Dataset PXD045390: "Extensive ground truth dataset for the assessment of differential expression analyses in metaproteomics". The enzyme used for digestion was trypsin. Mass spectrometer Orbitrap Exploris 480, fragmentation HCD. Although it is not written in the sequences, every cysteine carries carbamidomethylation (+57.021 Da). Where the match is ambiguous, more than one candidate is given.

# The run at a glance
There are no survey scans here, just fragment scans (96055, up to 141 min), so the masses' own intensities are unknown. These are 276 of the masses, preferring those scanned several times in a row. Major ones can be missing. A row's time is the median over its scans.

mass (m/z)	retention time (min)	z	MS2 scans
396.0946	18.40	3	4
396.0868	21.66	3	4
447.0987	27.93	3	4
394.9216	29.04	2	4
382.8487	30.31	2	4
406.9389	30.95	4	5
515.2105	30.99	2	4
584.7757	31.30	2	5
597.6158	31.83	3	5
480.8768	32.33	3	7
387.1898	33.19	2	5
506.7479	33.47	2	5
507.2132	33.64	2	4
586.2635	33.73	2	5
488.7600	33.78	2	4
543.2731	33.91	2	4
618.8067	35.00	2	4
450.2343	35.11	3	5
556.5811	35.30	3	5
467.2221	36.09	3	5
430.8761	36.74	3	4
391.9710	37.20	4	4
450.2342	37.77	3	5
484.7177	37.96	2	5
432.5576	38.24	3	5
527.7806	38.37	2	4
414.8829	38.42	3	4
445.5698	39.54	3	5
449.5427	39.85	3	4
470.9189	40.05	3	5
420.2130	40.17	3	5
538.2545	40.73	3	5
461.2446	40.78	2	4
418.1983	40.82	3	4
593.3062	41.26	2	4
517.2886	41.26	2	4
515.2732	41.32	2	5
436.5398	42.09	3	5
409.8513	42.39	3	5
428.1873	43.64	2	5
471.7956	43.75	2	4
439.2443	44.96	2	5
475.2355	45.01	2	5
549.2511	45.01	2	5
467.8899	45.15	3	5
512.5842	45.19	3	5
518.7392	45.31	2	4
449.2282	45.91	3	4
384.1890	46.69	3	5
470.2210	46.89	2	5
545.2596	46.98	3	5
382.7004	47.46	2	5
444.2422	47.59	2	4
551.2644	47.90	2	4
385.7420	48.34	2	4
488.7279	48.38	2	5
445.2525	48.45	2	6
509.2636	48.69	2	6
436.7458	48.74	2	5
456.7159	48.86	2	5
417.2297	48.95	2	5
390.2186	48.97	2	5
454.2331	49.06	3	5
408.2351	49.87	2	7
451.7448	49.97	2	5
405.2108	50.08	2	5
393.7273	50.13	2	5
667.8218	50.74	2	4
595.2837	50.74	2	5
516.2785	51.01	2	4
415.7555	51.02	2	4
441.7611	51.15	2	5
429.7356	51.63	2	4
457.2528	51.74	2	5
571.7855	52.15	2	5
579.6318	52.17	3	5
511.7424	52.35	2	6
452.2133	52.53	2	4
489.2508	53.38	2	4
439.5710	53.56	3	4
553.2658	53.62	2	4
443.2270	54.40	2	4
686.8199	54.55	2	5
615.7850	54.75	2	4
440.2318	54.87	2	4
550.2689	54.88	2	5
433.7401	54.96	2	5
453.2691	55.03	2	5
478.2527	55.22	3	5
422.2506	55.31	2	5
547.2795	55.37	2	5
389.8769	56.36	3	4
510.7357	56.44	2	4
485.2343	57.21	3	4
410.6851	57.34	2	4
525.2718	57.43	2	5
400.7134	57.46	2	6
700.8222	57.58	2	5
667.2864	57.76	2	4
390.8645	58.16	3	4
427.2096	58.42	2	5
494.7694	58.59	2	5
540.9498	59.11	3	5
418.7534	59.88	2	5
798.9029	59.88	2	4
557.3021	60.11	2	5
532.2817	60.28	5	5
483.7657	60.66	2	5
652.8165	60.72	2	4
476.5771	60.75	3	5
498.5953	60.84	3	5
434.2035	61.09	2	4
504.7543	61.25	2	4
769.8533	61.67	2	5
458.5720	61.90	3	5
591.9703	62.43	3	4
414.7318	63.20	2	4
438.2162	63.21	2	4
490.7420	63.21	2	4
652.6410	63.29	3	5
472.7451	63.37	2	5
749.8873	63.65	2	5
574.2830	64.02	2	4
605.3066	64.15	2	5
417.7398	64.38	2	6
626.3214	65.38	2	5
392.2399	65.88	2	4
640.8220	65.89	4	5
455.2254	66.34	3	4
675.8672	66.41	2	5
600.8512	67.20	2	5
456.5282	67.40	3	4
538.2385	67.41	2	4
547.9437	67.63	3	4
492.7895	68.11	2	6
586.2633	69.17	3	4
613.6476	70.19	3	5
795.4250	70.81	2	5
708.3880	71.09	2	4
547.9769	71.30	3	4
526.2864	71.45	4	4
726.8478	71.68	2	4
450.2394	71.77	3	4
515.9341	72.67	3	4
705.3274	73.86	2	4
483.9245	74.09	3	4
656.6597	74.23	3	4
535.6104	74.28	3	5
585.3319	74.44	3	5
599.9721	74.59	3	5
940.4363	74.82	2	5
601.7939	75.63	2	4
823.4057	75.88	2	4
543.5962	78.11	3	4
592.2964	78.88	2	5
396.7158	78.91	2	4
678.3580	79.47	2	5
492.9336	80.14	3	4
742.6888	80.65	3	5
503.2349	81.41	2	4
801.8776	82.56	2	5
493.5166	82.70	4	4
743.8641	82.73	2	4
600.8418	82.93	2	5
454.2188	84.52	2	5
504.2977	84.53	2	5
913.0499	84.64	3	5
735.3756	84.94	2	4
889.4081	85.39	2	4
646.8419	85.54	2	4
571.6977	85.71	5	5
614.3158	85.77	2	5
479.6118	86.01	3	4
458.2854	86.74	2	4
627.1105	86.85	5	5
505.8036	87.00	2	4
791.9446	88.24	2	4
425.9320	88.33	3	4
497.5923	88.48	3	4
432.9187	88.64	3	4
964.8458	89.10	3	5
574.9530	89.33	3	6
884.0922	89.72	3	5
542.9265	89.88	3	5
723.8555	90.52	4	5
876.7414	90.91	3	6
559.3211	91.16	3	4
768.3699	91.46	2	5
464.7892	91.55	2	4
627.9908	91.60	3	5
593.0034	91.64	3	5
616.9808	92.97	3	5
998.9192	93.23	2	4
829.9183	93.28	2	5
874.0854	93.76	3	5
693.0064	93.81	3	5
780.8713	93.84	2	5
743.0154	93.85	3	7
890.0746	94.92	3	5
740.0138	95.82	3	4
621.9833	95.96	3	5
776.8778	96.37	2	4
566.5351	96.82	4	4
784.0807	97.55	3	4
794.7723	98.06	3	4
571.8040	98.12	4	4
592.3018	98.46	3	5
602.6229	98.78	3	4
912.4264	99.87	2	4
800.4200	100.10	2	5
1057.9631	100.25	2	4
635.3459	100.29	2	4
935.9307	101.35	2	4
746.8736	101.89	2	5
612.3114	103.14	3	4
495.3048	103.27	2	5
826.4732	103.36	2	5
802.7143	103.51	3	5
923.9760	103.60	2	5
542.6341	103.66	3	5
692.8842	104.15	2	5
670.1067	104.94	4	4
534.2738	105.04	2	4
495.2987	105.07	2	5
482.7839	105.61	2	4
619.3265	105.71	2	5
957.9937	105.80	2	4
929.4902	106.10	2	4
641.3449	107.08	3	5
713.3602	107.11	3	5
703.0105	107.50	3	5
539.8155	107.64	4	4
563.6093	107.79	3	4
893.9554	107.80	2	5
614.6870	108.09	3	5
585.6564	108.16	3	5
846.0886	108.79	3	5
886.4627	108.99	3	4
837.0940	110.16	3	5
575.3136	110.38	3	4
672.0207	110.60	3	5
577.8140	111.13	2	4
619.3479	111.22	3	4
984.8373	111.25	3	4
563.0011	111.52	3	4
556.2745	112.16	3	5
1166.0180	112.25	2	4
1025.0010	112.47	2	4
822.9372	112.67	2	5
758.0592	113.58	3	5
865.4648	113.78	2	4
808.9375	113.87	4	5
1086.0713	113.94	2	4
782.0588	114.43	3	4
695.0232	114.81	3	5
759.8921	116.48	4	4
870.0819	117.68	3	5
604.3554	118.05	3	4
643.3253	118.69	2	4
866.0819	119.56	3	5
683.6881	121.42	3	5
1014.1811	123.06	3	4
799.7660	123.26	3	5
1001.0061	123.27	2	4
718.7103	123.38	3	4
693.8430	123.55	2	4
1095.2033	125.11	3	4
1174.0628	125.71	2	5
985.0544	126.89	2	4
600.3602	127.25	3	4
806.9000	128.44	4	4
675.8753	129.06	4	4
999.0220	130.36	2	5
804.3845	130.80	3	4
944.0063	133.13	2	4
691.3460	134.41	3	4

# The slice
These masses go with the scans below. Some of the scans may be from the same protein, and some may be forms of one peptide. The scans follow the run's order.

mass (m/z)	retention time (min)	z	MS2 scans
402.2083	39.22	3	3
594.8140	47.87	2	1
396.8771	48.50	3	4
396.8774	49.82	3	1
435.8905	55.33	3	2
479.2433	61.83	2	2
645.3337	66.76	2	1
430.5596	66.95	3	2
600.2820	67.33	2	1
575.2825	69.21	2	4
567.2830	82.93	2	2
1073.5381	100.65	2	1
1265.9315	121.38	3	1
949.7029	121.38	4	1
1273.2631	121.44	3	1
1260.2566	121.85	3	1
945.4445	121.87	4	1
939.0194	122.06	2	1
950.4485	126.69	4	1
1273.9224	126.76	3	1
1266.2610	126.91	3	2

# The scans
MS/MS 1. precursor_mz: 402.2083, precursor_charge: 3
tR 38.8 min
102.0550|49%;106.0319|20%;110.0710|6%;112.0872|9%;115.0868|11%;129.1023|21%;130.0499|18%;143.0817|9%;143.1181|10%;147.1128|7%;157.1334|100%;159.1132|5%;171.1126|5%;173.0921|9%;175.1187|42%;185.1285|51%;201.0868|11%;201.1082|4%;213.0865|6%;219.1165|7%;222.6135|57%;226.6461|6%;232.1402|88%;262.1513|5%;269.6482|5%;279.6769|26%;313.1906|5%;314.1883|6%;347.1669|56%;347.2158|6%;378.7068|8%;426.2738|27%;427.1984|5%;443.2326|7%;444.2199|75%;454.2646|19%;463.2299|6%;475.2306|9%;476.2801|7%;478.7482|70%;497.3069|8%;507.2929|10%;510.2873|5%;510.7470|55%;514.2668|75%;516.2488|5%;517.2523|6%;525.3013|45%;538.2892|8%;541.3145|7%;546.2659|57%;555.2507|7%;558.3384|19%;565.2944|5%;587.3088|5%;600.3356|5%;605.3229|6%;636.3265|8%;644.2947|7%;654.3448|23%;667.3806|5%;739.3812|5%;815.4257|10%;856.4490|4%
Peaks accounted for: 175.1187 -> y1 | 279.6769 -> y4 2+ | 475.2306 -> y7 2+ | 510.7470 -> y8 2+ | 546.2659 -> y9 2+ | 185.1285 -> b2 | 541.3145 -> y4-NH3 | 443.2326 -> y7-CH4SO 2+ | 478.7482 -> y8-CH4SO 2+ | 514.2668 -> y9-CH4SO 2+ | 157.1334 -> a2 | 102.0550 -> immonium E | 112.0872 -> immonium R-NH3
Best candidate: LAAEM(ox)DNLRR
Est. probability: 99%
Source protein: Protein GrpE (grpE, Q1MMC9, Rhizobium johnstonii)

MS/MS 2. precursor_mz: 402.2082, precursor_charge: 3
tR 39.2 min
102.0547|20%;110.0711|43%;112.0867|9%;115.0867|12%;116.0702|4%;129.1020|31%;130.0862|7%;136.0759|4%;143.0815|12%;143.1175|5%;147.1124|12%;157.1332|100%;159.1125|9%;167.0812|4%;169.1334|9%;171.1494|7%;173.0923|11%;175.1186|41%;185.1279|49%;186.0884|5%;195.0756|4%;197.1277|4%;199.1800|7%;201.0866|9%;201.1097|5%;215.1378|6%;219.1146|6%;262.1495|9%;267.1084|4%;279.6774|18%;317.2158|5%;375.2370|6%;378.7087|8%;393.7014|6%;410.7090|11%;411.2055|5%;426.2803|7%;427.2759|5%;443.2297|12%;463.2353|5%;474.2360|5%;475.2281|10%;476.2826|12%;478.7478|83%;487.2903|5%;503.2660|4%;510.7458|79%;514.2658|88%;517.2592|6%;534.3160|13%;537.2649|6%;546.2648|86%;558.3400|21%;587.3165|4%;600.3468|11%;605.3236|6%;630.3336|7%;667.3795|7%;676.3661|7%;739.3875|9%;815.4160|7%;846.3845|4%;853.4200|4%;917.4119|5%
The same precursor as scan 1 and at about the same time. Recurring here: scan 1's b2, y1, y4 2+, y7 2+, y8 2+ and y9 2+.
Peaks accounted for: 175.1186 -> y1 | 558.3400 -> y4 | 279.6774 -> y4 2+ | 410.7090 -> y6 2+ | 475.2281 -> y7 2+ | 510.7458 -> y8 2+ | 546.2648 -> y9 2+ | 185.1279 -> b2 | 427.2759 -> y3-NH3 | 378.7087 -> y6-CH4SO 2+ | 443.2297 -> y7-CH4SO 2+ | 478.7478 -> y8-CH4SO 2+ | 514.2658 -> y9-CH4SO 2+ | 537.2649 -> y9-H2O 2+ | 157.1332 -> a2 | 115.0867 -> AA-CO internal | 143.0815 -> AA internal | 173.0923 -> AE-CO internal | 201.0866 -> AE internal | 102.0547 -> immonium E | 112.0867 -> immonium R-NH3
Best candidate: LAAEM(ox)DNLRR
Est. probability: 99%
Source protein: Protein GrpE (grpE, Q1MMC9, Rhizobium johnstonii)

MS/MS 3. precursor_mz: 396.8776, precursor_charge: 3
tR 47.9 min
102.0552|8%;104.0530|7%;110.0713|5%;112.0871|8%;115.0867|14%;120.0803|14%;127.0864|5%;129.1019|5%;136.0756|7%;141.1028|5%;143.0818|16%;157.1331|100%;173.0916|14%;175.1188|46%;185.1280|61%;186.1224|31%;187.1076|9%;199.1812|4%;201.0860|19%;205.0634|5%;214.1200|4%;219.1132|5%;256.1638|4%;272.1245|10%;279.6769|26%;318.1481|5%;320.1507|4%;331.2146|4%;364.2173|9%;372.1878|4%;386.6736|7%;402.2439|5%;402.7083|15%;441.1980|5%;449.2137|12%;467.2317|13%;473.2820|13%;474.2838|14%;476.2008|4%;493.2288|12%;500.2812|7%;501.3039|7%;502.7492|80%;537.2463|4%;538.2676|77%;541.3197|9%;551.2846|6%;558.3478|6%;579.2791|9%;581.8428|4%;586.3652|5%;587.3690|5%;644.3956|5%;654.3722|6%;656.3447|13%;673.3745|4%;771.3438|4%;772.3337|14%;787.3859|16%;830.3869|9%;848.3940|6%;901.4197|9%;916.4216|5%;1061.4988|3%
Against scan 2, the neutral mass is about 15.99 Da lighter. The peaks in common include that scan's b2, y1, y4 and y4 2+. Shifted by that mass, divided by the ion's charge: scan 2's y6 2+ to 402.7083, y7 2+ to 467.2317, y8 2+ to 502.7492, y9 2+ to 538.2676.
Peaks accounted for: 175.1188 -> y1 | 331.2146 -> y2 | 558.3478 -> y4 | 279.6769 -> y4 2+ | 673.3745 -> y5 | 402.7083 -> y6 2+ | 467.2317 -> y7 2+ | 502.7492 -> y8 2+ | 538.2676 -> y9 2+ | 185.1280 -> b2 | 256.1638 -> b3 | 541.3197 -> y4-NH3 | 656.3447 -> y5-NH3 | 787.3859 -> y6-NH3 | 916.4216 -> y7-NH3 | 157.1331 -> a2 | 115.0867 -> AA-CO internal | 143.0818 -> AA internal | 173.0916 -> AE-CO internal | 201.0860 -> AE internal | 272.1245 -> AAE internal | 102.0552 -> immonium E | 104.0530 -> immonium M | 112.0871 -> immonium R-NH3
Best candidate: LAAEMDNLRR
Est. probability: 99%
Source protein: Protein GrpE (grpE, Q1MMC9, Rhizobium johnstonii)
Looks chimeric with: M(ox)GLALNR/2 at m/z 395.72, with 205.0634 -> b2 | 318.1481 -> b3 | 402.2439 -> y3 | 473.2820 -> y4 | 586.3652 -> y5

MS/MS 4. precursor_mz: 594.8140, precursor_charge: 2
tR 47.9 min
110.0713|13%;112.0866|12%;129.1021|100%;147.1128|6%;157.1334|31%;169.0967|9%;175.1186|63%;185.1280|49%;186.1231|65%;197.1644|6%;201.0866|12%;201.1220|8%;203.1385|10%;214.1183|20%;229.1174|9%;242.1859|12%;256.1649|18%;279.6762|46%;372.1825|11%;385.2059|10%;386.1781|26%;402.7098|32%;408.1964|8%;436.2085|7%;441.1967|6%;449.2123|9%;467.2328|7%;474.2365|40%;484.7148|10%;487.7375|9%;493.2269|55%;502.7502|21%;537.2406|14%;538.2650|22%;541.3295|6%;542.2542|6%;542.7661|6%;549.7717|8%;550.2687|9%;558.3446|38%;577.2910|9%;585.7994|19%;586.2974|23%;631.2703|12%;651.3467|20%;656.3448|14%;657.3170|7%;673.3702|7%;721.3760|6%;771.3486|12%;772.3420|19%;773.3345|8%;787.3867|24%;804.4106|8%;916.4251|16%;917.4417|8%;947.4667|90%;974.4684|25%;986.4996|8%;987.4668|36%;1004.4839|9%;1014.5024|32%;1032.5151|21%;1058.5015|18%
Same neutral mass as scan 3, in a different charge state and at about the same time. Shared peaks include scan 3's b3, y1, y4, y5, y6 2+, y7 2+, y8 2+ and y9 2+.
Peaks accounted for: 175.1186 -> y1 | 558.3446 -> y4 | 673.3702 -> y5 | 804.4106 -> y6 | 402.7098 -> y6 2+ | 467.2328 -> y7 2+ | 1004.4839 -> y8 | 502.7502 -> y8 2+ | 538.2650 -> y9 2+ | 185.1280 -> b2 | 256.1649 -> b3 | 385.2059 -> b4 | 631.2703 -> b6 | 1014.5024 -> b9 | 656.3448 -> y5-NH3 | 787.3867 -> y6-NH3 | 916.4251 -> y7-NH3 | 987.4668 -> y8-NH3 | 1058.5015 -> y9-NH3 | 157.1334 -> a2 | 986.4996 -> a9 | 585.7994 -> precursor-H2O 2+ | 586.2974 -> precursor-NH3 2+ | 201.0866 -> AE internal | 112.0866 -> immonium R-NH3
Best candidate: LAAEMDNLRR
Est. probability: 99%
Source protein: Protein GrpE (grpE, Q1MMC9, Rhizobium johnstonii)

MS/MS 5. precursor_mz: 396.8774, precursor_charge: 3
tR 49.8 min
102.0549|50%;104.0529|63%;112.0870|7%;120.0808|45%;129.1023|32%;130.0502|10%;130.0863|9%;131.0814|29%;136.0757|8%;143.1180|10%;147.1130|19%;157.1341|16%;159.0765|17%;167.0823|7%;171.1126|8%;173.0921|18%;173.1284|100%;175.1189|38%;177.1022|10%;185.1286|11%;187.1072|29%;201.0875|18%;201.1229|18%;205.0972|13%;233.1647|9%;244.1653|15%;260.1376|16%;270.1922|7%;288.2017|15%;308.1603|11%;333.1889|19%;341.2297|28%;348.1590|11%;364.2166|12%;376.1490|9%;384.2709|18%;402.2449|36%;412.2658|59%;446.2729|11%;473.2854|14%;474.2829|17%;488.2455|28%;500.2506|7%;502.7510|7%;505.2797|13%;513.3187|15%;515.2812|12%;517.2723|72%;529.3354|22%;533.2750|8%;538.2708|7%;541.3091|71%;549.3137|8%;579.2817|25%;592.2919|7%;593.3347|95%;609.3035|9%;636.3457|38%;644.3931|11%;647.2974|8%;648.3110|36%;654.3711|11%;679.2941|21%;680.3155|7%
Peaks accounted for: 175.1189 -> y1 | 288.2017 -> y2 | 402.2449 -> y3 | 517.2723 -> y4 | 648.3110 -> y5 | 270.1922 -> b2 | 341.2297 -> b3 | 412.2658 -> b4 | 541.3091 -> b5 | 500.2506 -> y4-NH3 | 384.2709 -> a4 | 102.0549 -> immonium E | 104.0529 -> immonium M | 112.0870 -> immonium R-NH3
Best candidate: RLAAEMDNLR
Est. probability: 99%
Source protein: Protein GrpE (grpE, Q1MMC9, Rhizobium johnstonii)

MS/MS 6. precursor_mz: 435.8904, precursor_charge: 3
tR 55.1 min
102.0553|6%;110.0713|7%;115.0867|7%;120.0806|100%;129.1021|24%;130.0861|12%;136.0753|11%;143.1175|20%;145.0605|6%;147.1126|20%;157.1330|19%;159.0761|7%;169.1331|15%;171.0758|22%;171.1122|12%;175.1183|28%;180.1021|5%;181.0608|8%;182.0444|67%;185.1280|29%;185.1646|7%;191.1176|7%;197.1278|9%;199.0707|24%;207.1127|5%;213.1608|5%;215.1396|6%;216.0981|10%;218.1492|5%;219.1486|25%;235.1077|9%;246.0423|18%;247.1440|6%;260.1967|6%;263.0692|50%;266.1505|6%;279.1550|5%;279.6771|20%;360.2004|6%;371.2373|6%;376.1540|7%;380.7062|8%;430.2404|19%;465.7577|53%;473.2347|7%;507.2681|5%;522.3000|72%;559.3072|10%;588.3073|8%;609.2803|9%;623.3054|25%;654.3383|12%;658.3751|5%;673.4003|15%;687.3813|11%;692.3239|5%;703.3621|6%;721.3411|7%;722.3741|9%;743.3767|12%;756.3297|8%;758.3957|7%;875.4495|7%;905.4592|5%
Peaks accounted for: 175.1183 -> y1 | 279.6771 -> y4 2+ | 380.7062 -> y6 2+ | 430.2404 -> y7 2+ | 465.7577 -> y8 2+ | 522.3000 -> y9 2+ | 263.0692 -> b2 | 376.1540 -> b3 | 743.3767 -> y6-NH3 | 199.0707 -> b2-CH4SO
Best candidate: DM(ox)LAVSDNLRR
Est. probability: 99%
Source protein: Protein GrpE (grpE, Q1MMC9, Rhizobium johnstonii)

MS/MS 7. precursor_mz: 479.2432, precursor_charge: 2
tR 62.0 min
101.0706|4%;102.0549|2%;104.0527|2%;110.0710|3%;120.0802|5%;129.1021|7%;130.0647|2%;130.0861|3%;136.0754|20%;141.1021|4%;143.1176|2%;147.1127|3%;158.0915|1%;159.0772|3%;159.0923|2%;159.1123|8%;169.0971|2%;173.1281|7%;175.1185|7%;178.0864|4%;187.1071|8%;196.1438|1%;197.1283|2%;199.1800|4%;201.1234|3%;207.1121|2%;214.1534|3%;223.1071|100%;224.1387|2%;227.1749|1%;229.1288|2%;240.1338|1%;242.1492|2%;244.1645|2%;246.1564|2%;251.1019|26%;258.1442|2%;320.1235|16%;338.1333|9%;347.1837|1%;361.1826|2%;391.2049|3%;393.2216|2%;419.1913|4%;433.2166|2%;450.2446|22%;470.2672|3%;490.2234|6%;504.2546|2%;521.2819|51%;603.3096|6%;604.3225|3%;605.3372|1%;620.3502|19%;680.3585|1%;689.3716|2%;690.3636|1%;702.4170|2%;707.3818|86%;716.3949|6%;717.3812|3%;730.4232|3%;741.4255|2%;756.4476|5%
Peaks accounted for: 175.1185 -> y1 | 246.1564 -> y2 | 393.2216 -> y3 | 450.2446 -> y4 | 521.2819 -> y5 | 620.3502 -> y6 | 707.3818 -> y7 | 251.1019 -> b2 | 338.1333 -> b3 | 158.0915 -> y1-NH3 | 229.1288 -> y2-NH3 | 433.2166 -> y4-NH3 | 504.2546 -> y5-NH3 | 689.3716 -> y7-H2O | 320.1235 -> b3-H2O | 419.1913 -> b4-H2O | 490.2234 -> b5-H2O | 223.1071 -> a2 | 159.1123 -> SV-CO internal | 169.0971 -> SV-H2O internal | 187.1071 -> SV internal | 240.1338 -> SVA-H2O internal | 258.1442 -> SVA internal | 120.0802 -> immonium F | 136.0754 -> immonium Y
Best candidate: SYSVAGFAR
Est. probability: 99%
Source protein: Protein GrpE (grpE, Q1MMC9, Rhizobium johnstonii)

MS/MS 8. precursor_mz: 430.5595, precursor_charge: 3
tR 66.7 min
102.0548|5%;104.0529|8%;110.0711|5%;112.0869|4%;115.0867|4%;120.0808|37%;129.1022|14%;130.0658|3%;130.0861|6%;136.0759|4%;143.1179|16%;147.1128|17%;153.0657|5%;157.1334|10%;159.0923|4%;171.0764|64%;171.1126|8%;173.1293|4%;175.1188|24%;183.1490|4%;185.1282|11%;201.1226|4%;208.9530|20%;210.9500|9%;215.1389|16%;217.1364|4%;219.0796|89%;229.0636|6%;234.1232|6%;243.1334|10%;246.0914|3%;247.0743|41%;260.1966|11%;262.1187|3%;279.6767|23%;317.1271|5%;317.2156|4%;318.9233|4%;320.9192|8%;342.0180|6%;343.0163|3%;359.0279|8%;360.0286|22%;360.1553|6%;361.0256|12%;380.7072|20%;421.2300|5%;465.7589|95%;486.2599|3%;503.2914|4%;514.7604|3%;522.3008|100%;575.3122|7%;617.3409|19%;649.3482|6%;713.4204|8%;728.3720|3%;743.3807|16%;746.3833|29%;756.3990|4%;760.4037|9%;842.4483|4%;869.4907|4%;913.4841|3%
Relative to scan 6, the neutral mass is about 15.99 Da lighter. Shared peaks include that scan's y1, y4 2+, y6 2+, y8 2+ and y9 2+. Moved by the same mass: that scan's b2 to 247.0743, b3 to 360.1553.
Peaks accounted for: 175.1188 -> y1 | 279.6767 -> y4 2+ | 760.4037 -> y6 | 380.7072 -> y6 2+ | 465.7589 -> y8 2+ | 522.3008 -> y9 2+ | 247.0743 -> b2 | 360.1553 -> b3 | 743.3807 -> y6-NH3 | 842.4483 -> y7-NH3 | 913.4841 -> y8-NH3 | 229.0636 -> b2-H2O | 219.0796 -> a2 | 143.1179 -> AV-CO internal | 157.1334 -> LA-CO internal | 171.1126 -> AV internal | 185.1282 -> LA internal | 104.0529 -> immonium M | 112.0869 -> immonium R-NH3
Best candidate: DMLAVSDNLRR
Est. probability: 99%
Source protein: Protein GrpE (grpE, Q1MMC9, Rhizobium johnstonii)

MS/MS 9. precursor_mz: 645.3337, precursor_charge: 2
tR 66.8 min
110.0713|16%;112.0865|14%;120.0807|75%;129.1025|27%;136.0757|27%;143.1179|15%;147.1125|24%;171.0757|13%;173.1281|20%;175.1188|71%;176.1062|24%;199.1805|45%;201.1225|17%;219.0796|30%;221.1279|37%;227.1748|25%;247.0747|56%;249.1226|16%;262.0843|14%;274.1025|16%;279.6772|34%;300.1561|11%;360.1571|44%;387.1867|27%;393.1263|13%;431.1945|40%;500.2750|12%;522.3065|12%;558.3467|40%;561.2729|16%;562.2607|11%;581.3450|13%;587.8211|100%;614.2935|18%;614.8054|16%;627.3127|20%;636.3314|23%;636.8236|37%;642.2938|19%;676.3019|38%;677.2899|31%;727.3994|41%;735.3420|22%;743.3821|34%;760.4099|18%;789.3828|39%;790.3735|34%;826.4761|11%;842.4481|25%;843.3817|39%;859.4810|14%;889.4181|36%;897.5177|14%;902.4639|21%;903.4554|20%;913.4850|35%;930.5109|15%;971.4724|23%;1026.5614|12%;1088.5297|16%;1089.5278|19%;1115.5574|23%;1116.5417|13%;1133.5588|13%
The same neutral mass as scan 8, at another charge and at about the same time. Shared peaks include that scan's b2, b3, y1, y6 and y9 2+.
Peaks accounted for: 175.1188 -> y1 | 558.3467 -> y4 | 760.4099 -> y6 | 859.4810 -> y7 | 930.5109 -> y8 | 522.3065 -> y9 2+ | 587.8211 -> y10 2+ | 247.0747 -> b2 | 360.1571 -> b3 | 431.1945 -> b4 | 1115.5574 -> b10 | 743.3821 -> y6-NH3 | 842.4481 -> y7-NH3 | 913.4850 -> y8-NH3 | 1026.5614 -> y9-NH3 | 219.0796 -> a2 | 636.3314 -> precursor-H2O 2+ | 636.8236 -> precursor-NH3 2+ | 112.0865 -> immonium R-NH3
Best candidate: DMLAVSDNLRR
Est. probability: 99%
Source protein: Protein GrpE (grpE, Q1MMC9, Rhizobium johnstonii)

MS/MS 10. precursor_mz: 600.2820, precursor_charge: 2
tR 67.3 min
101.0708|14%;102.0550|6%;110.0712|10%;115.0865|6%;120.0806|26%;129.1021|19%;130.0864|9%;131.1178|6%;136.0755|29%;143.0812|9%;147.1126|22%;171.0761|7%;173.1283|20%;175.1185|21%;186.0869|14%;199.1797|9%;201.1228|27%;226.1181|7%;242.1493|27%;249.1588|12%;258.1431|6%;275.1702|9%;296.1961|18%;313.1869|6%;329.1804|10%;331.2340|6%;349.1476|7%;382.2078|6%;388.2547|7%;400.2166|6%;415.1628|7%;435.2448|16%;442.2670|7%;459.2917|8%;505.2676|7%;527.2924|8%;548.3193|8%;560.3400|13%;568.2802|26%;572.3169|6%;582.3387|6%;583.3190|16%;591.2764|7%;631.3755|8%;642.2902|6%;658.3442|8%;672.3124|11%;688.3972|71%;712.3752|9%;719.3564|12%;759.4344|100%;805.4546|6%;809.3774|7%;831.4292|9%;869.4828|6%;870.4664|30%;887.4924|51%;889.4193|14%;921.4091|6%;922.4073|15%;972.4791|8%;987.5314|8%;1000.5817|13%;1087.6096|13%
Peaks accounted for: no assignments
Best candidate: unassigned
Seems to contain ions of: LSIQAGATALQK/2 at m/z 600.85, with 147.1126 -> y1 | 201.1228 -> b2 | 275.1702 -> y2 | 388.2547 -> y3 | 442.2670 -> b4 | 459.2917 -> y4 | 560.3400 -> y5 | 631.3755 -> y6 | 688.3972 -> y7 | 759.4344 -> y8 | 887.4924 -> y9 | 1000.5817 -> y10 | 1087.6096 -> y11

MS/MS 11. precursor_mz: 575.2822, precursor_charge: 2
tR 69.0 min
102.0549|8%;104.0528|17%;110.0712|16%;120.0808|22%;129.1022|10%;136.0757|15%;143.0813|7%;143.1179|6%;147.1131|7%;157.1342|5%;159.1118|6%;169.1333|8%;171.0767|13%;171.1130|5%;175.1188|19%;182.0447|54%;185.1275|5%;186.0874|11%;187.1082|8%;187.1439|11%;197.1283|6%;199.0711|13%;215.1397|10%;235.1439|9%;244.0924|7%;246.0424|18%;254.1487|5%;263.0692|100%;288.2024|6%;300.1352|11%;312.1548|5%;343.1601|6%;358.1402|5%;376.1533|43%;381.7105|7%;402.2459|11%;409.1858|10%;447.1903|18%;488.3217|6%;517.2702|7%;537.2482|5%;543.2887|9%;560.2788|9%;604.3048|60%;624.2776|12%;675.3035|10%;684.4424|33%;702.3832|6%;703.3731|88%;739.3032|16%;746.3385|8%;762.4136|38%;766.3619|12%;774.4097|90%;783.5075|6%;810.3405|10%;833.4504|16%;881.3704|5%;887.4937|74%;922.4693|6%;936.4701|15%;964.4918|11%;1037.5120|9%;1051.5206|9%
Relative to scan 6, this peptide measures about 156.10 Da lighter. The peaks in common include scan 6's b2, b3 and y1.
Peaks accounted for: 175.1188 -> y1 | 288.2024 -> y2 | 402.2459 -> y3 | 517.2702 -> y4 | 604.3048 -> y5 | 703.3731 -> y6 | 774.4097 -> y7 | 887.4937 -> y8 | 263.0692 -> b2 | 376.1533 -> b3 | 447.1903 -> b4 | 199.0711 -> b2-CH4SO | 312.1548 -> b3-CH4SO | 358.1402 -> b3-H2O | 143.1179 -> AV-CO internal | 157.1342 -> LA-CO internal | 159.1118 -> VS-CO internal | 171.1130 -> AV internal | 185.1275 -> LA internal | 187.1082 -> VS internal | 343.1601 -> DNL internal | 104.0528 -> immonium M
Best candidate: DM(ox)LAVSDNLR
Est. probability: 99%
Source protein: Protein GrpE (grpE, Q1MMC9, Rhizobium johnstonii)
Looks chimeric with: GGINEVAEAAADSQSM(ox)R/3 at m/z 574.60, with 409.1858 -> y3 | 537.2482 -> y4 | 624.2776 -> y5 | 739.3032 -> y6 | 810.3405 -> y7

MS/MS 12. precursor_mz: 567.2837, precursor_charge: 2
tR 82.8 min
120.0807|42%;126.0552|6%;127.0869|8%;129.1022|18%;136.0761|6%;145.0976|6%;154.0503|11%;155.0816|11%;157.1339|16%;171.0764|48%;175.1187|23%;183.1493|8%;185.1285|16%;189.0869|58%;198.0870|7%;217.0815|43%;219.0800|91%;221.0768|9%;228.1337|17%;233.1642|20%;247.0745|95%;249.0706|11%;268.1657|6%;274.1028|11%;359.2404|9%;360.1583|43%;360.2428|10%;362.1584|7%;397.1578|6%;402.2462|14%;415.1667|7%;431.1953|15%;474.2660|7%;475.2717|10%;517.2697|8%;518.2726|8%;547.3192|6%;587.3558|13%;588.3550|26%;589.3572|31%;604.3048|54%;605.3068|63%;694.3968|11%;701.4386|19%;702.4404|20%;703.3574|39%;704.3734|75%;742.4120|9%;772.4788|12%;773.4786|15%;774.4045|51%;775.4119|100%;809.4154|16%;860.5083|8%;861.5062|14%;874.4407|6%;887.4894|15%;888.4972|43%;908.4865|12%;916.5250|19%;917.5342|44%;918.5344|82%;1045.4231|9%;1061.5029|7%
Compared with scan 11, this peptide measures about 16.00 Da lighter. The peaks in common include scan 11's y1, y3, y4, y5, y7 and y8. Shifted by that mass: that scan's b2 to 247.0745, b3 to 360.1583, b4 to 431.1953.
Peaks accounted for: 175.1187 -> y1 | 402.2462 -> y3 | 517.2697 -> y4 | 604.3048 -> y5 | 774.4045 -> y7 | 887.4894 -> y8 | 247.0745 -> b2 | 360.1583 -> b3 | 431.1953 -> b4 | 219.0800 -> a2
Best candidate: DMLAVSDNLR
Est. probability: 99%
Source protein: Protein GrpE (grpE, Q1MMC9, Rhizobium johnstonii)

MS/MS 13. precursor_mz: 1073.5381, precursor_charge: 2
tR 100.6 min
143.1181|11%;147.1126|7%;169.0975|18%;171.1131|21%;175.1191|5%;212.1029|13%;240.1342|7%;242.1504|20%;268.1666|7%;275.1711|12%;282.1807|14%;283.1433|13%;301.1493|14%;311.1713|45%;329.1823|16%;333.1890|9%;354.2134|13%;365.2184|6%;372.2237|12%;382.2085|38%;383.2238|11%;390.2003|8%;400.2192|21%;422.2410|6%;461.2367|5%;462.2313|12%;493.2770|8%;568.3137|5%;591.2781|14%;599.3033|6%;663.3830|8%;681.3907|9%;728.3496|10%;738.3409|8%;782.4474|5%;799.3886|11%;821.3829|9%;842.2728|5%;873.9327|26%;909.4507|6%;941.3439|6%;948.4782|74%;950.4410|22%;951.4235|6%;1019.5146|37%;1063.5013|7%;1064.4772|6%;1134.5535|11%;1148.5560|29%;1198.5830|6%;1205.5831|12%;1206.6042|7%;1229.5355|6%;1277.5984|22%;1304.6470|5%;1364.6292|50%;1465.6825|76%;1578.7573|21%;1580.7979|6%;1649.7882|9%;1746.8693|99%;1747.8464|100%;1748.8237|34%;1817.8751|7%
Peaks accounted for: 175.1191 -> y1 | 333.1890 -> y3 | 462.2313 -> y4 | 591.2781 -> y5 | 738.3409 -> y6 | 948.4782 -> y8 | 1019.5146 -> y9 | 1148.5560 -> y10 | 1277.5984 -> y11 | 1364.6292 -> y12 | 1465.6825 -> y13 | 1578.7573 -> y14 | 1649.7882 -> y15 | 1746.8693 -> y16 | 873.9327 -> y16 2+ | 1817.8751 -> y17 | 909.4507 -> y17 2+ | 171.1131 -> b2 | 242.1504 -> b3 | 329.1823 -> b4 | 400.2192 -> b5 | 568.3137 -> b7 | 681.3907 -> b8 | 782.4474 -> b9 | 1198.5830 -> b13 | 311.1713 -> b4-H2O | 382.2085 -> b5-H2O | 663.3830 -> b8-H2O | 143.1181 -> a2 | 372.2237 -> a5 | 169.0975 -> AP internal | 240.1342 -> APA internal | 282.1807 -> PAL internal | 390.2003 -> LFE internal | 599.3033 -> PALTSE internal
Best candidate: AVASAPALTSEEAPLFEESAR
Est. probability: 99%
Source protein: tRNA(Ile)-lysidine synthase (tilS, Q1MC75, Rhizobium johnstonii)

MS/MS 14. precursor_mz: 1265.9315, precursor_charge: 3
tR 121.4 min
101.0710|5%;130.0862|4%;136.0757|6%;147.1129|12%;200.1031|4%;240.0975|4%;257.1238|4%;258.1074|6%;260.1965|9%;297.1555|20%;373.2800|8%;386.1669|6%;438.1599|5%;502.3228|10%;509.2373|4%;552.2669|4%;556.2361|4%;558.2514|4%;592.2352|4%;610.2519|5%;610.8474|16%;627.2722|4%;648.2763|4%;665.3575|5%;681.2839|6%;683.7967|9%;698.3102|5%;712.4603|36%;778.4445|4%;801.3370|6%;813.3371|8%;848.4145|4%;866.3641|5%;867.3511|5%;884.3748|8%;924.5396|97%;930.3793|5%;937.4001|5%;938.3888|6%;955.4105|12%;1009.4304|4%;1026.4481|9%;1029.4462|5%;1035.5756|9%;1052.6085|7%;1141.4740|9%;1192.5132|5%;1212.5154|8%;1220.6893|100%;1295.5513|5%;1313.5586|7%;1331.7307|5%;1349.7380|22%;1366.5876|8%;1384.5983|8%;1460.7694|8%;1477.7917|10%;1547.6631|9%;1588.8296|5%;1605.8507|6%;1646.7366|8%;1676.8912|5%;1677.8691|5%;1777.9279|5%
Peaks accounted for: 147.1129 -> y1 | 260.1965 -> y2 | 373.2800 -> y3 | 502.3228 -> y4 | 712.4603 -> y6 | 924.5396 -> y8 | 1220.6893 -> y11 | 610.8474 -> y11 2+ | 1349.7380 -> y12 | 1477.7917 -> y13 | 1605.8507 -> y14 | 1676.8912 -> y15 | 1777.9279 -> y16 | 556.2361 -> b6 | 627.2722 -> b7 | 698.3102 -> b8 | 813.3371 -> b9 | 884.3748 -> b10 | 955.4105 -> b11 | 1026.4481 -> b12 | 1141.4740 -> b13 | 1212.5154 -> b14 | 1313.5586 -> b15 | 1384.5983 -> b16 | 1547.6631 -> b17 | 1646.7366 -> b18 | 130.0862 -> y1-NH3 | 1035.5756 -> y9-NH3 | 1331.7307 -> y12-H2O | 1460.7694 -> y13-NH3 | 1588.8296 -> y14-NH3 | 438.1599 -> b5-NH3 | 610.2519 -> b7-NH3 | 681.2839 -> b8-NH3 | 866.3641 -> b10-H2O | 867.3511 -> b10-NH3 | 937.4001 -> b11-H2O | 938.3888 -> b11-NH3 | 1009.4304 -> b12-NH3 | 1295.5513 -> b15-H2O | 1366.5876 -> b16-H2O | 200.1031 -> AQ internal | 240.0975 -> QE-H2O internal | 257.1238 -> QQ internal | 258.1074 -> QE internal | 297.1555 -> PAQ internal | 386.1669 -> QQE internal | 509.2373 -> PAQPD internal | 552.2669 -> PDPIE internal | 101.0710 -> immonium Q | 136.0757 -> immonium Y
Best candidate: NGPDATAADAAADATAYVENETAQQEPAQPDPIELLK
Est. probability: 99%
Source protein: Protein GrpE (grpE, Q1MMC9, Rhizobium johnstonii)

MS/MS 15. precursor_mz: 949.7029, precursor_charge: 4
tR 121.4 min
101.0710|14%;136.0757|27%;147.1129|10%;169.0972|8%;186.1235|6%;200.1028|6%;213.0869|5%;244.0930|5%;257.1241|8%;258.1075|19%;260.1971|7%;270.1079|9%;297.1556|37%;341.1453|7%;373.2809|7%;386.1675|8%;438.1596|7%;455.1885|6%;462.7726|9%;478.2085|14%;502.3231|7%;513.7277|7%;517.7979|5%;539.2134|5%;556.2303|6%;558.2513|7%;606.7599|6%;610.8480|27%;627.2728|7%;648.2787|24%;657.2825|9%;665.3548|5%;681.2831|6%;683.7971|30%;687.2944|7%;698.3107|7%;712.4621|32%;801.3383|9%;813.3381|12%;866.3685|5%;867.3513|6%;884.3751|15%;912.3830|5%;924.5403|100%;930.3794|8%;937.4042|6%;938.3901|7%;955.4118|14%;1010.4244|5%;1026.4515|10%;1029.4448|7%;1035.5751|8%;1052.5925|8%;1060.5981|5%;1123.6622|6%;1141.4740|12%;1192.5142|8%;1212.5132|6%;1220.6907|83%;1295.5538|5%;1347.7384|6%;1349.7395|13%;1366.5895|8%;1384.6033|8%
Same neutral mass as scan 14, at another charge and at about the same time. Shared peaks include that scan's y2, y3, y4, y6, y8, y11, y11 2+ and y12.
Peaks accounted for: 147.1129 -> y1 | 260.1971 -> y2 | 373.2809 -> y3 | 502.3231 -> y4 | 712.4621 -> y6 | 924.5403 -> y8 | 462.7726 -> y8 2+ | 1052.5925 -> y9 | 1220.6907 -> y11 | 610.8480 -> y11 2+ | 1349.7395 -> y12 | 455.1885 -> b5 | 627.2728 -> b7 | 698.3107 -> b8 | 813.3381 -> b9 | 884.3751 -> b10 | 955.4118 -> b11 | 1026.4515 -> b12 | 1141.4740 -> b13 | 1212.5132 -> b14 | 1384.6033 -> b16 | 1035.5751 -> y9-NH3 | 517.7979 -> y9-H2O 2+ | 438.1596 -> b5-NH3 | 539.2134 -> b6-NH3 | 681.2831 -> b8-NH3 | 866.3685 -> b10-H2O | 867.3513 -> b10-NH3 | 937.4042 -> b11-H2O | 938.3901 -> b11-NH3 | 1295.5538 -> b15-H2O | 1366.5895 -> b16-H2O | 169.0972 -> PA internal | 200.1028 -> AQ internal | 213.0869 -> PD internal | 244.0930 -> EN internal | 257.1241 -> QQ internal | 258.1075 -> QE internal | 270.1079 -> GPD internal | 297.1556 -> PAQ internal | 341.1453 -> QPD internal | 386.1675 -> QQE internal | 665.3548 -> PDPIEL internal | 101.0710 -> immonium Q | 136.0757 -> immonium Y
Best candidate: NGPDATAADAAADATAYVENETAQQEPAQPDPIELLK
Est. probability: 99%
Source protein: Protein GrpE (grpE, Q1MMC9, Rhizobium johnstonii)

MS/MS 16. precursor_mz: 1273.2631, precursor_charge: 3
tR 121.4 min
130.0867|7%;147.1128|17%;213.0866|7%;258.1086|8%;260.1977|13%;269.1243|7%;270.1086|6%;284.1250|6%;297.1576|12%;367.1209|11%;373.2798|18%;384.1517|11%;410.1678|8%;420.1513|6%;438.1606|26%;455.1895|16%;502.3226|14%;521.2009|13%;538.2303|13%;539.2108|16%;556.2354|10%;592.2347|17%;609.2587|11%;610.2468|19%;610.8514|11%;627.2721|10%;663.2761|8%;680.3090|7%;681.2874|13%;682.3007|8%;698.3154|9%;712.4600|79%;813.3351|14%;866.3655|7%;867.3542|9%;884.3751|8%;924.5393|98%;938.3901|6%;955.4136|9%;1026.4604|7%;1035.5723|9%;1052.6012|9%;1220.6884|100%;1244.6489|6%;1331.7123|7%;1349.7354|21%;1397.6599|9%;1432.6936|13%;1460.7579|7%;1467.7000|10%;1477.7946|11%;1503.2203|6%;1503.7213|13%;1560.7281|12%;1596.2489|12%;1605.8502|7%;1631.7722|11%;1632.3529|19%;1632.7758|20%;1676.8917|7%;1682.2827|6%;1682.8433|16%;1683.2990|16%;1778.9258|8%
Against scan 15, the neutral mass is about 21.98 Da heavier. The peaks in common include scan 15's y3, y4, y6, y8, y9, y11, y11 2+ and y12.
Peaks accounted for: 147.1128 -> y1 | 260.1977 -> y2 | 373.2798 -> y3 | 502.3226 -> y4 | 712.4600 -> y6 | 924.5393 -> y8 | 1052.6012 -> y9 | 1220.6884 -> y11 | 610.8514 -> y11 2+ | 1349.7354 -> y12 | 1477.7946 -> y13 | 1605.8502 -> y14 | 1676.8917 -> y15 | 1467.7000 -> y27 2+ | 1503.2203 -> y28 2+ | 1560.7281 -> y29 2+ | 1596.2489 -> y30 2+ | 1631.7722 -> y31 2+ | 1682.2827 -> y32 2+ | 269.1243 -> b3 | 384.1517 -> b4 | 455.1895 -> b5 | 556.2354 -> b6 | 627.2721 -> b7 | 698.3154 -> b8 | 813.3351 -> b9 | 884.3751 -> b10 | 955.4136 -> b11 | 1026.4604 -> b12 | 130.0867 -> y1-NH3 | 1035.5723 -> y9-NH3 | 1331.7123 -> y12-H2O | 1460.7579 -> y13-NH3 | 367.1209 -> b4-NH3 | 438.1606 -> b5-NH3 | 538.2303 -> b6-H2O | 539.2108 -> b6-NH3 | 609.2587 -> b7-H2O | 610.2468 -> b7-NH3 | 680.3090 -> b8-H2O | 681.2874 -> b8-NH3 | 866.3655 -> b10-H2O | 867.3542 -> b10-NH3 | 938.3901 -> b11-NH3 | 213.0866 -> PD internal | 258.1086 -> QE internal | 270.1086 -> GPD internal | 284.1250 -> PDA internal | 297.1576 -> PAQ internal | 1503.7213 -> y28 2+ 13C
Best candidate: NGPDATAADAAADATAYVENETAQQEPAQPDPIELLK plus a sodium ion in place of a proton (+21.982 Da), site not determined
Est. probability: 90%
Source protein: Protein GrpE (grpE, Q1MMC9, Rhizobium johnstonii)

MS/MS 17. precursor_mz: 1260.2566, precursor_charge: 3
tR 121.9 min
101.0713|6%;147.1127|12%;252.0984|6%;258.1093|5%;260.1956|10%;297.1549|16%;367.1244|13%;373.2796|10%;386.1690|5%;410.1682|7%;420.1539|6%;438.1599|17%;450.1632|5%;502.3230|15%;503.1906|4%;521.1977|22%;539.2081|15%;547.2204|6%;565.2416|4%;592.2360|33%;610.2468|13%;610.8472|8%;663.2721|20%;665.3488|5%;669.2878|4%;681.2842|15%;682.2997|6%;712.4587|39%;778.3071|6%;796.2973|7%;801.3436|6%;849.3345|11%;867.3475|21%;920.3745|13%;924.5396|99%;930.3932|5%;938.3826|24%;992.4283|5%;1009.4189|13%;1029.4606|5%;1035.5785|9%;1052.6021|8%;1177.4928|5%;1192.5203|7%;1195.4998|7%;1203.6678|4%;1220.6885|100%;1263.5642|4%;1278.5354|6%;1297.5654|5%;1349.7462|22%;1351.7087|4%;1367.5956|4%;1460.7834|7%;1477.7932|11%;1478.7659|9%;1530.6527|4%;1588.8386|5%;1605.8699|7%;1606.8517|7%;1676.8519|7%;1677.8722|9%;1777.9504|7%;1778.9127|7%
Against scan 14, this peptide measures about 17.02 Da lighter. Shared peaks include that scan's y6, y8, y11, y11 2+, y12, y13, y14 and y16. Moved by the same mass: that scan's b6 to 539.2081, b7 to 610.2468, b8 to 681.2842, b9 to 796.2973, b10 to 867.3475.
Peaks accounted for: 147.1127 -> y1 | 260.1956 -> y2 | 373.2796 -> y3 | 502.3230 -> y4 | 712.4587 -> y6 | 924.5396 -> y8 | 1052.6021 -> y9 | 1220.6885 -> y11 | 610.8472 -> y11 2+ | 1349.7462 -> y12 | 1477.7932 -> y13 | 1605.8699 -> y14 | 1777.9504 -> y16 | 252.0984 -> b3 | 367.1244 -> b4 | 438.1599 -> b5 | 539.2081 -> b6 | 610.2468 -> b7 | 681.2842 -> b8 | 796.2973 -> b9 | 867.3475 -> b10 | 938.3826 -> b11 | 1009.4189 -> b12 | 1195.4998 -> b14 | 1530.6527 -> b17 | 1035.5785 -> y9-NH3 | 1203.6678 -> y11-NH3 | 1460.7834 -> y13-NH3 | 1588.8386 -> y14-NH3 | 420.1539 -> b5-H2O | 521.1977 -> b6-H2O | 592.2360 -> b7-H2O | 663.2721 -> b8-H2O | 778.3071 -> b9-H2O | 849.3345 -> b10-H2O | 920.3745 -> b11-H2O | 1177.4928 -> b14-H2O | 1278.5354 -> b15-H2O | 410.1682 -> a5 | 258.1093 -> QE internal | 297.1549 -> PAQ internal | 386.1690 -> QQE internal | 665.3488 -> PDPIEL internal | 101.0713 -> immonium Q
Best candidate: N(-nh3)GPDATAADAAADATAYVENETAQQEPAQPDPIELLK
Est. probability: 70%
Other contenders: another sequence or form (30%)
Source protein: Protein GrpE (grpE, Q1MMC9, Rhizobium johnstonii), if the peptide is right

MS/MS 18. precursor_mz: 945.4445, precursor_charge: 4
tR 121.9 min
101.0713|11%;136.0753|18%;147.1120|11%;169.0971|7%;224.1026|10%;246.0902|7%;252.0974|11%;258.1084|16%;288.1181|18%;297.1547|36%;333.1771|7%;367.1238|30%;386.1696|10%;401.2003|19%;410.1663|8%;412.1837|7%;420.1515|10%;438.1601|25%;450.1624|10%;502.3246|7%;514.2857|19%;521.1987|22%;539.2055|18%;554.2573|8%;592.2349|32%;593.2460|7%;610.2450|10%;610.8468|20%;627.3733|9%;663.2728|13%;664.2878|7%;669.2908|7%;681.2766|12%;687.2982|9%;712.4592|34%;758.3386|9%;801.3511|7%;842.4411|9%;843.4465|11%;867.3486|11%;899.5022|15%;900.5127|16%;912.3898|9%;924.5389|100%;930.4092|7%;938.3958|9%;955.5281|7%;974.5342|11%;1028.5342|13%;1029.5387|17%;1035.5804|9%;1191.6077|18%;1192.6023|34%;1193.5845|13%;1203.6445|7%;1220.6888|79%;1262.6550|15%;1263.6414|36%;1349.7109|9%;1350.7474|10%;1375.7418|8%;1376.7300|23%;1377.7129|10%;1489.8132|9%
Peaks accounted for: 147.1120 -> y1 | 502.3246 -> y4 | 712.4592 -> y6 | 924.5389 -> y8 | 1220.6888 -> y11 | 610.8468 -> y11 2+ | 1349.7109 -> y12 | 252.0974 -> b3 | 367.1238 -> b4 | 438.1601 -> b5 | 539.2055 -> b6 | 610.2450 -> b7 | 681.2766 -> b8 | 867.3486 -> b10 | 938.3958 -> b11 | 1035.5804 -> y9-NH3 | 1203.6445 -> y11-NH3 | 420.1515 -> b5-H2O | 521.1987 -> b6-H2O | 592.2349 -> b7-H2O | 663.2728 -> b8-H2O | 224.1026 -> a3 | 410.1663 -> a5 | 169.0971 -> PA internal | 258.1084 -> QE internal | 288.1181 -> DAT internal | 297.1547 -> PAQ internal | 386.1696 -> QQE internal | 412.1837 -> AQPD internal | 101.0713 -> immonium Q | 136.0753 -> immonium Y
Best candidate: N(-nh3)GPDATAADAAADATAYVENETAQQEPAQPDPIELLK
Est. probability: 35%
Other contenders: another sequence or form (65%)
Source protein: Protein GrpE (grpE, Q1MMC9, Rhizobium johnstonii), if the peptide is right

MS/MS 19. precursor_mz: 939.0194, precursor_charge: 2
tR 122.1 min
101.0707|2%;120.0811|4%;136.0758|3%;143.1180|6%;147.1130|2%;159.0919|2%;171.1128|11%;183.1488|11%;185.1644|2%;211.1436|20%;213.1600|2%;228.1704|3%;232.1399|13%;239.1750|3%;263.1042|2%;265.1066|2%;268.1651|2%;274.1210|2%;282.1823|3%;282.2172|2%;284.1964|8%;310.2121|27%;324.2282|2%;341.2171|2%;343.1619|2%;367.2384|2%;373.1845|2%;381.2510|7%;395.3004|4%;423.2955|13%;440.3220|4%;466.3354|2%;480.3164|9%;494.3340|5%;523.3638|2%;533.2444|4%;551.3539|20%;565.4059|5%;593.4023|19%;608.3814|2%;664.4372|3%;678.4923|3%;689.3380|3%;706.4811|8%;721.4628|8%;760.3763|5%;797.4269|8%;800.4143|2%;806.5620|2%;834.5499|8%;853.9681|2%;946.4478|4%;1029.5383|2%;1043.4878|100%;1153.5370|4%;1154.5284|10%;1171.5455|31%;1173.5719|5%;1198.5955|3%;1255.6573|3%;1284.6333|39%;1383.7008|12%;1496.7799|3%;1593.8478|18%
Peaks accounted for: 232.1399 -> y2 | 533.2444 -> y4 | 689.3380 -> y6 | 760.3763 -> y7 | 946.4478 -> y9 | 1043.4878 -> y10 | 1171.5455 -> y11 | 1284.6333 -> y12 | 1383.7008 -> y13 | 1496.7799 -> y14 | 1593.8478 -> y15 | 797.4269 -> y15 2+ | 853.9681 -> y16 2+ | 171.1128 -> b2 | 284.1964 -> b3 | 381.2510 -> b4 | 494.3340 -> b5 | 593.4023 -> b6 | 706.4811 -> b7 | 834.5499 -> b8 | 1153.5370 -> y11-H2O | 1154.5284 -> y11-NH3 | 143.1180 -> a2 | 466.3354 -> a5 | 565.4059 -> a6 | 678.4923 -> a7 | 183.1488 -> LP-CO internal | 185.1644 -> LV-CO internal | 211.1436 -> LP internal | 213.1600 -> LV internal | 310.2121 -> PLV internal | 324.2282 -> ILP internal | 341.2171 -> VLQ internal | 423.2955 -> LPLV internal | 551.3539 -> PLVLQ internal | 101.0707 -> immonium Q | 159.0919 -> immonium W
Best candidate: GILPLVLQPGEAGVWDGR
Est. probability: 99%
Source protein: tRNA(Ile)-lysidine synthase (tilS, Q1MC75, Rhizobium johnstonii)

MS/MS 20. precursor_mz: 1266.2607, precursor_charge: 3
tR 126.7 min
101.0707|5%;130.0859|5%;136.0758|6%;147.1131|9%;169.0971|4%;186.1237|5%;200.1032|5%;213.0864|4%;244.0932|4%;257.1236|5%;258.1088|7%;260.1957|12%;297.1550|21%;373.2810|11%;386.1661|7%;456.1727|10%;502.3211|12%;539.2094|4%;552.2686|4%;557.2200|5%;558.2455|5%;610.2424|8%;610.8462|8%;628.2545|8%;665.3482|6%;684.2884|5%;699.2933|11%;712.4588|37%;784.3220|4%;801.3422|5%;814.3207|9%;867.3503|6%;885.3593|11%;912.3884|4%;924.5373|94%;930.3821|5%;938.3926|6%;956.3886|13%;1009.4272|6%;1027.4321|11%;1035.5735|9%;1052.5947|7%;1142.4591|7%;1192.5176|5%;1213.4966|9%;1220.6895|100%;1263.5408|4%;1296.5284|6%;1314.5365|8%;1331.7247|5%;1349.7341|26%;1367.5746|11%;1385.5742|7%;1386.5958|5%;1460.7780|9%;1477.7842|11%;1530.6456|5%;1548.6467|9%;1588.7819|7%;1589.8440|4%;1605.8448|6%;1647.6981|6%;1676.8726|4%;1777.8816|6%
Against scan 15, this peptide measures about 0.98 Da heavier. The peaks in common include scan 15's y3, y4, y6, y8, y9, y11, y11 2+ and y12. Shifted by that mass: that scan's b5 to 456.1727, b7 to 628.2545, b8 to 699.2933, b9 to 814.3207, b10 to 885.3593.
Peaks accounted for: 147.1131 -> y1 | 260.1957 -> y2 | 373.2810 -> y3 | 502.3211 -> y4 | 712.4588 -> y6 | 924.5373 -> y8 | 1052.5947 -> y9 | 1220.6895 -> y11 | 610.8462 -> y11 2+ | 1349.7341 -> y12 | 1477.7842 -> y13 | 1605.8448 -> y14 | 1676.8726 -> y15 | 456.1727 -> b5 | 557.2200 -> b6 | 628.2545 -> b7 | 699.2933 -> b8 | 814.3207 -> b9 | 885.3593 -> b10 | 956.3886 -> b11 | 1027.4321 -> b12 | 1142.4591 -> b13 | 1213.4966 -> b14 | 1314.5365 -> b15 | 1385.5742 -> b16 | 1548.6467 -> b17 | 1647.6981 -> b18 | 130.0859 -> y1-NH3 | 1035.5735 -> y9-NH3 | 1331.7247 -> y12-H2O | 1460.7780 -> y13-NH3 | 539.2094 -> b6-H2O | 610.2424 -> b7-H2O | 867.3503 -> b10-H2O | 938.3926 -> b11-H2O | 1009.4272 -> b12-H2O | 1296.5284 -> b15-H2O | 1367.5746 -> b16-H2O | 1530.6456 -> b17-H2O | 169.0971 -> PA internal | 200.1032 -> AQ internal | 213.0864 -> PD internal | 244.0932 -> EN internal | 257.1236 -> QQ internal | 258.1088 -> QE internal | 297.1550 -> PAQ internal | 386.1661 -> QQE internal | 552.2686 -> PDPIE internal | 665.3482 -> PDPIEL internal | 101.0707 -> immonium Q | 136.0758 -> immonium Y
Best candidate: N(deam)GPDATAADAAADATAYVENETAQQEPAQPDPIELLK
Est. probability: 98%
Source protein: Protein GrpE (grpE, Q1MMC9, Rhizobium johnstonii)

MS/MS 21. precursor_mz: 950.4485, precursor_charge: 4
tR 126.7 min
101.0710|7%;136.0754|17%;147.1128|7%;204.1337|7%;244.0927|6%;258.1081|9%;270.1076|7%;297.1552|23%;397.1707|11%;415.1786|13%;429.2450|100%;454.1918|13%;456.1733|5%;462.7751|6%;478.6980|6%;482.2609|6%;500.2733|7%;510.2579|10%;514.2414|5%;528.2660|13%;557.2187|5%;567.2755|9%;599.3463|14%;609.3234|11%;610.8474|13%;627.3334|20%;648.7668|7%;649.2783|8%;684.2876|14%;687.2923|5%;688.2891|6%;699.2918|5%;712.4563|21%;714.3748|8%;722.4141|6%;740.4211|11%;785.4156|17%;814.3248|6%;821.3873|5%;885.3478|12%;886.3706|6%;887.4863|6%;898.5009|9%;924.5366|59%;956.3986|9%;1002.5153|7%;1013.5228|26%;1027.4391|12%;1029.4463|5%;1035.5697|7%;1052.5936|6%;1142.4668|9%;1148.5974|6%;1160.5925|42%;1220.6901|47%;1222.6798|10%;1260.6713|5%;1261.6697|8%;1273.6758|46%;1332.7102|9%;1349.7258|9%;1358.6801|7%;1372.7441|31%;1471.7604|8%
Peaks accounted for: 147.1128 -> y1 | 712.4563 -> y6 | 924.5366 -> y8 | 462.7751 -> y8 2+ | 1052.5936 -> y9 | 1220.6901 -> y11 | 610.8474 -> y11 2+ | 1349.7258 -> y12 | 270.1076 -> b3 | 456.1733 -> b5 | 557.2187 -> b6 | 699.2918 -> b8 | 814.3248 -> b9 | 885.3478 -> b10 | 956.3986 -> b11 | 1027.4391 -> b12 | 1142.4668 -> b13 | 1035.5697 -> y9-NH3 | 1332.7102 -> y12-NH3 | 1002.5153 -> y18-NH3 2+ | 258.1081 -> AAD internal | 297.1552 -> PAQ internal | 101.0710 -> immonium Q | 136.0754 -> immonium Y
Best candidate: N(deam)GPDATAADAAADATAYVENETAQQEPAQPDPIELLK selected as M+2
Est. probability: 90%
Source protein: Protein GrpE (grpE, Q1MMC9, Rhizobium johnstonii)

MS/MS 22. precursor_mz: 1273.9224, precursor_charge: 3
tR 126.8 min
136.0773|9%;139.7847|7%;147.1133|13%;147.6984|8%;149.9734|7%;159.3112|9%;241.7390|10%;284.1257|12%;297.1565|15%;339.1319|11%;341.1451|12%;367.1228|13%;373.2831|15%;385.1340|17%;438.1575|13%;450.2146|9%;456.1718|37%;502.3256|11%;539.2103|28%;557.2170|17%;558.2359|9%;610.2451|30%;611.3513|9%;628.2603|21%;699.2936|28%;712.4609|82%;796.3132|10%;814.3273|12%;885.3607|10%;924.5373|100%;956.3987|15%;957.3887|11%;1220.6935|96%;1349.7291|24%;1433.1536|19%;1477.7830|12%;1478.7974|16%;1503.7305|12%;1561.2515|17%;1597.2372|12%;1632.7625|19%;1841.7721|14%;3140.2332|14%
Peaks accounted for: 147.1133 -> y1 | 373.2831 -> y3 | 502.3256 -> y4 | 712.4609 -> y6 | 924.5373 -> y8 | 1220.6935 -> y11 | 1349.7291 -> y12 | 1477.7830 -> y13 | 1433.1536 -> y26 2+ | 1597.2372 -> y30 2+ | 1632.7625 -> y31 2+ | 367.1228 -> b4-NH3 | 438.1575 -> b5-NH3 | 539.2103 -> b6-NH3 | 610.2451 -> b7-NH3 | 796.3132 -> b9-NH3 | 284.1257 -> PDA internal | 297.1565 -> PAQ internal | 341.1451 -> QPD internal | 136.0773 -> immonium Y | 1478.7974 -> y13 13C
Best candidate: NGPDATAADAAADATAYVENETAQQEPAQPDPIELLK with an aluminium ion in place of three protons (+23.958 Da); the site is not settled
Est. probability: 40%
Other contenders: another sequence or form (60%)
Source protein: Protein GrpE (grpE, Q1MMC9, Rhizobium johnstonii), if the peptide is right

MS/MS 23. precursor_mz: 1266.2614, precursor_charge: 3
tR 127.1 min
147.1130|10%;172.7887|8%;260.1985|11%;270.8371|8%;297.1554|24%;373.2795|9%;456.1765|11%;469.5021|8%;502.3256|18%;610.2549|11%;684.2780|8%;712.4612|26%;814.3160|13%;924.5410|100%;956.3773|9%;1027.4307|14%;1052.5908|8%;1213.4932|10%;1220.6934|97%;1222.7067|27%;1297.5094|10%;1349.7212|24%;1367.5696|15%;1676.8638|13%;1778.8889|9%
The same precursor as scan 20 and at about the same time. The peaks in common include that scan's y3, y4, y6, y8, y9, y11, y12 and y15.
Peaks accounted for: 147.1130 -> y1 | 260.1985 -> y2 | 373.2795 -> y3 | 502.3256 -> y4 | 712.4612 -> y6 | 924.5410 -> y8 | 1052.5908 -> y9 | 1220.6934 -> y11 | 1349.7212 -> y12 | 1676.8638 -> y15 | 456.1765 -> b5 | 814.3160 -> b9 | 956.3773 -> b11 | 1027.4307 -> b12 | 1213.4932 -> b14 | 610.2549 -> b7-H2O | 1297.5094 -> b15-NH3 | 1367.5696 -> b16-H2O | 297.1554 -> PAQ internal
Best candidate: N(deam)GPDATAADAAADATAYVENETAQQEPAQPDPIELLK
Est. probability: 90%
Source protein: Protein GrpE (grpE, Q1MMC9, Rhizobium johnstonii)

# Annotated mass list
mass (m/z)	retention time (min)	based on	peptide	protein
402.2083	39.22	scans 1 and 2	LAAEM(ox)DNLRR	grpE
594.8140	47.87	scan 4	LAAEMDNLRR	grpE
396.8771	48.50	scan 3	LAAEMDNLRR	grpE
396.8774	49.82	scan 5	RLAAEMDNLR	grpE
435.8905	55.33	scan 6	DM(ox)LAVSDNLRR	grpE
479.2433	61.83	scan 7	SYSVAGFAR	grpE
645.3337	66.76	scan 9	DMLAVSDNLRR	grpE
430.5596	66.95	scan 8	DMLAVSDNLRR	grpE
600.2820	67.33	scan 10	not assigned	-
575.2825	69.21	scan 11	DM(ox)LAVSDNLR	grpE
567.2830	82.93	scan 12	DMLAVSDNLR	grpE
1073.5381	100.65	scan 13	AVASAPALTSEEAPLFEESAR	tilS
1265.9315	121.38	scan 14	NGPDATAADAAADATAYVENETAQQEPAQPDPIELLK	grpE
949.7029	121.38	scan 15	NGPDATAADAAADATAYVENETAQQEPAQPDPIELLK	grpE
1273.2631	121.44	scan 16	NGPDATAADAAADATAYVENETAQQEPAQPDPIELLK + a sodium ion in place of a proton (+21.982 Da) (site open)	grpE
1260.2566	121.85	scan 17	N(-nh3)GPDATAADAAADATAYVENETAQQEPAQPDPIELLK (uncertain)	grpE, if the peptide is right
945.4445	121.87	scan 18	N(-nh3)GPDATAADAAADATAYVENETAQQEPAQPDPIELLK (only a guess)	grpE, if the peptide is right
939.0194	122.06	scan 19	GILPLVLQPGEAGVWDGR	tilS
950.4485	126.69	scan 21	N(deam)GPDATAADAAADATAYVENETAQQEPAQPDPIELLK selected as M+2	grpE
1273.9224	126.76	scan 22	NGPDATAADAAADATAYVENETAQQEPAQPDPIELLK + an aluminium ion in place of three protons (+23.958 Da) (site open) (only a guess)	grpE, if the peptide is right
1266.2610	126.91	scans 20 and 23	N(deam)GPDATAADAAADATAYVENETAQQEPAQPDPIELLK	grpE

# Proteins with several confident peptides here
- Scans 1, 2, 3, 4, 5, 6, 7, 8, 9, 11, 12, 14, 15, 16, 20, 21 and 23: 6 peptides of Protein GrpE (grpE, Q1MMC9, Rhizobium johnstonii). These scans cover residues 8-44, 56-66 and 77-96 of its 210 residues. Scans 17, 18 and 22 may belong here too.
- Scans 13 and 19: 2 peptides of tRNA(Ile)-lysidine synthase (tilS, Q1MC75, Rhizobium johnstonii). These scans cover residues 321-338 and 417-437 of its 485 residues.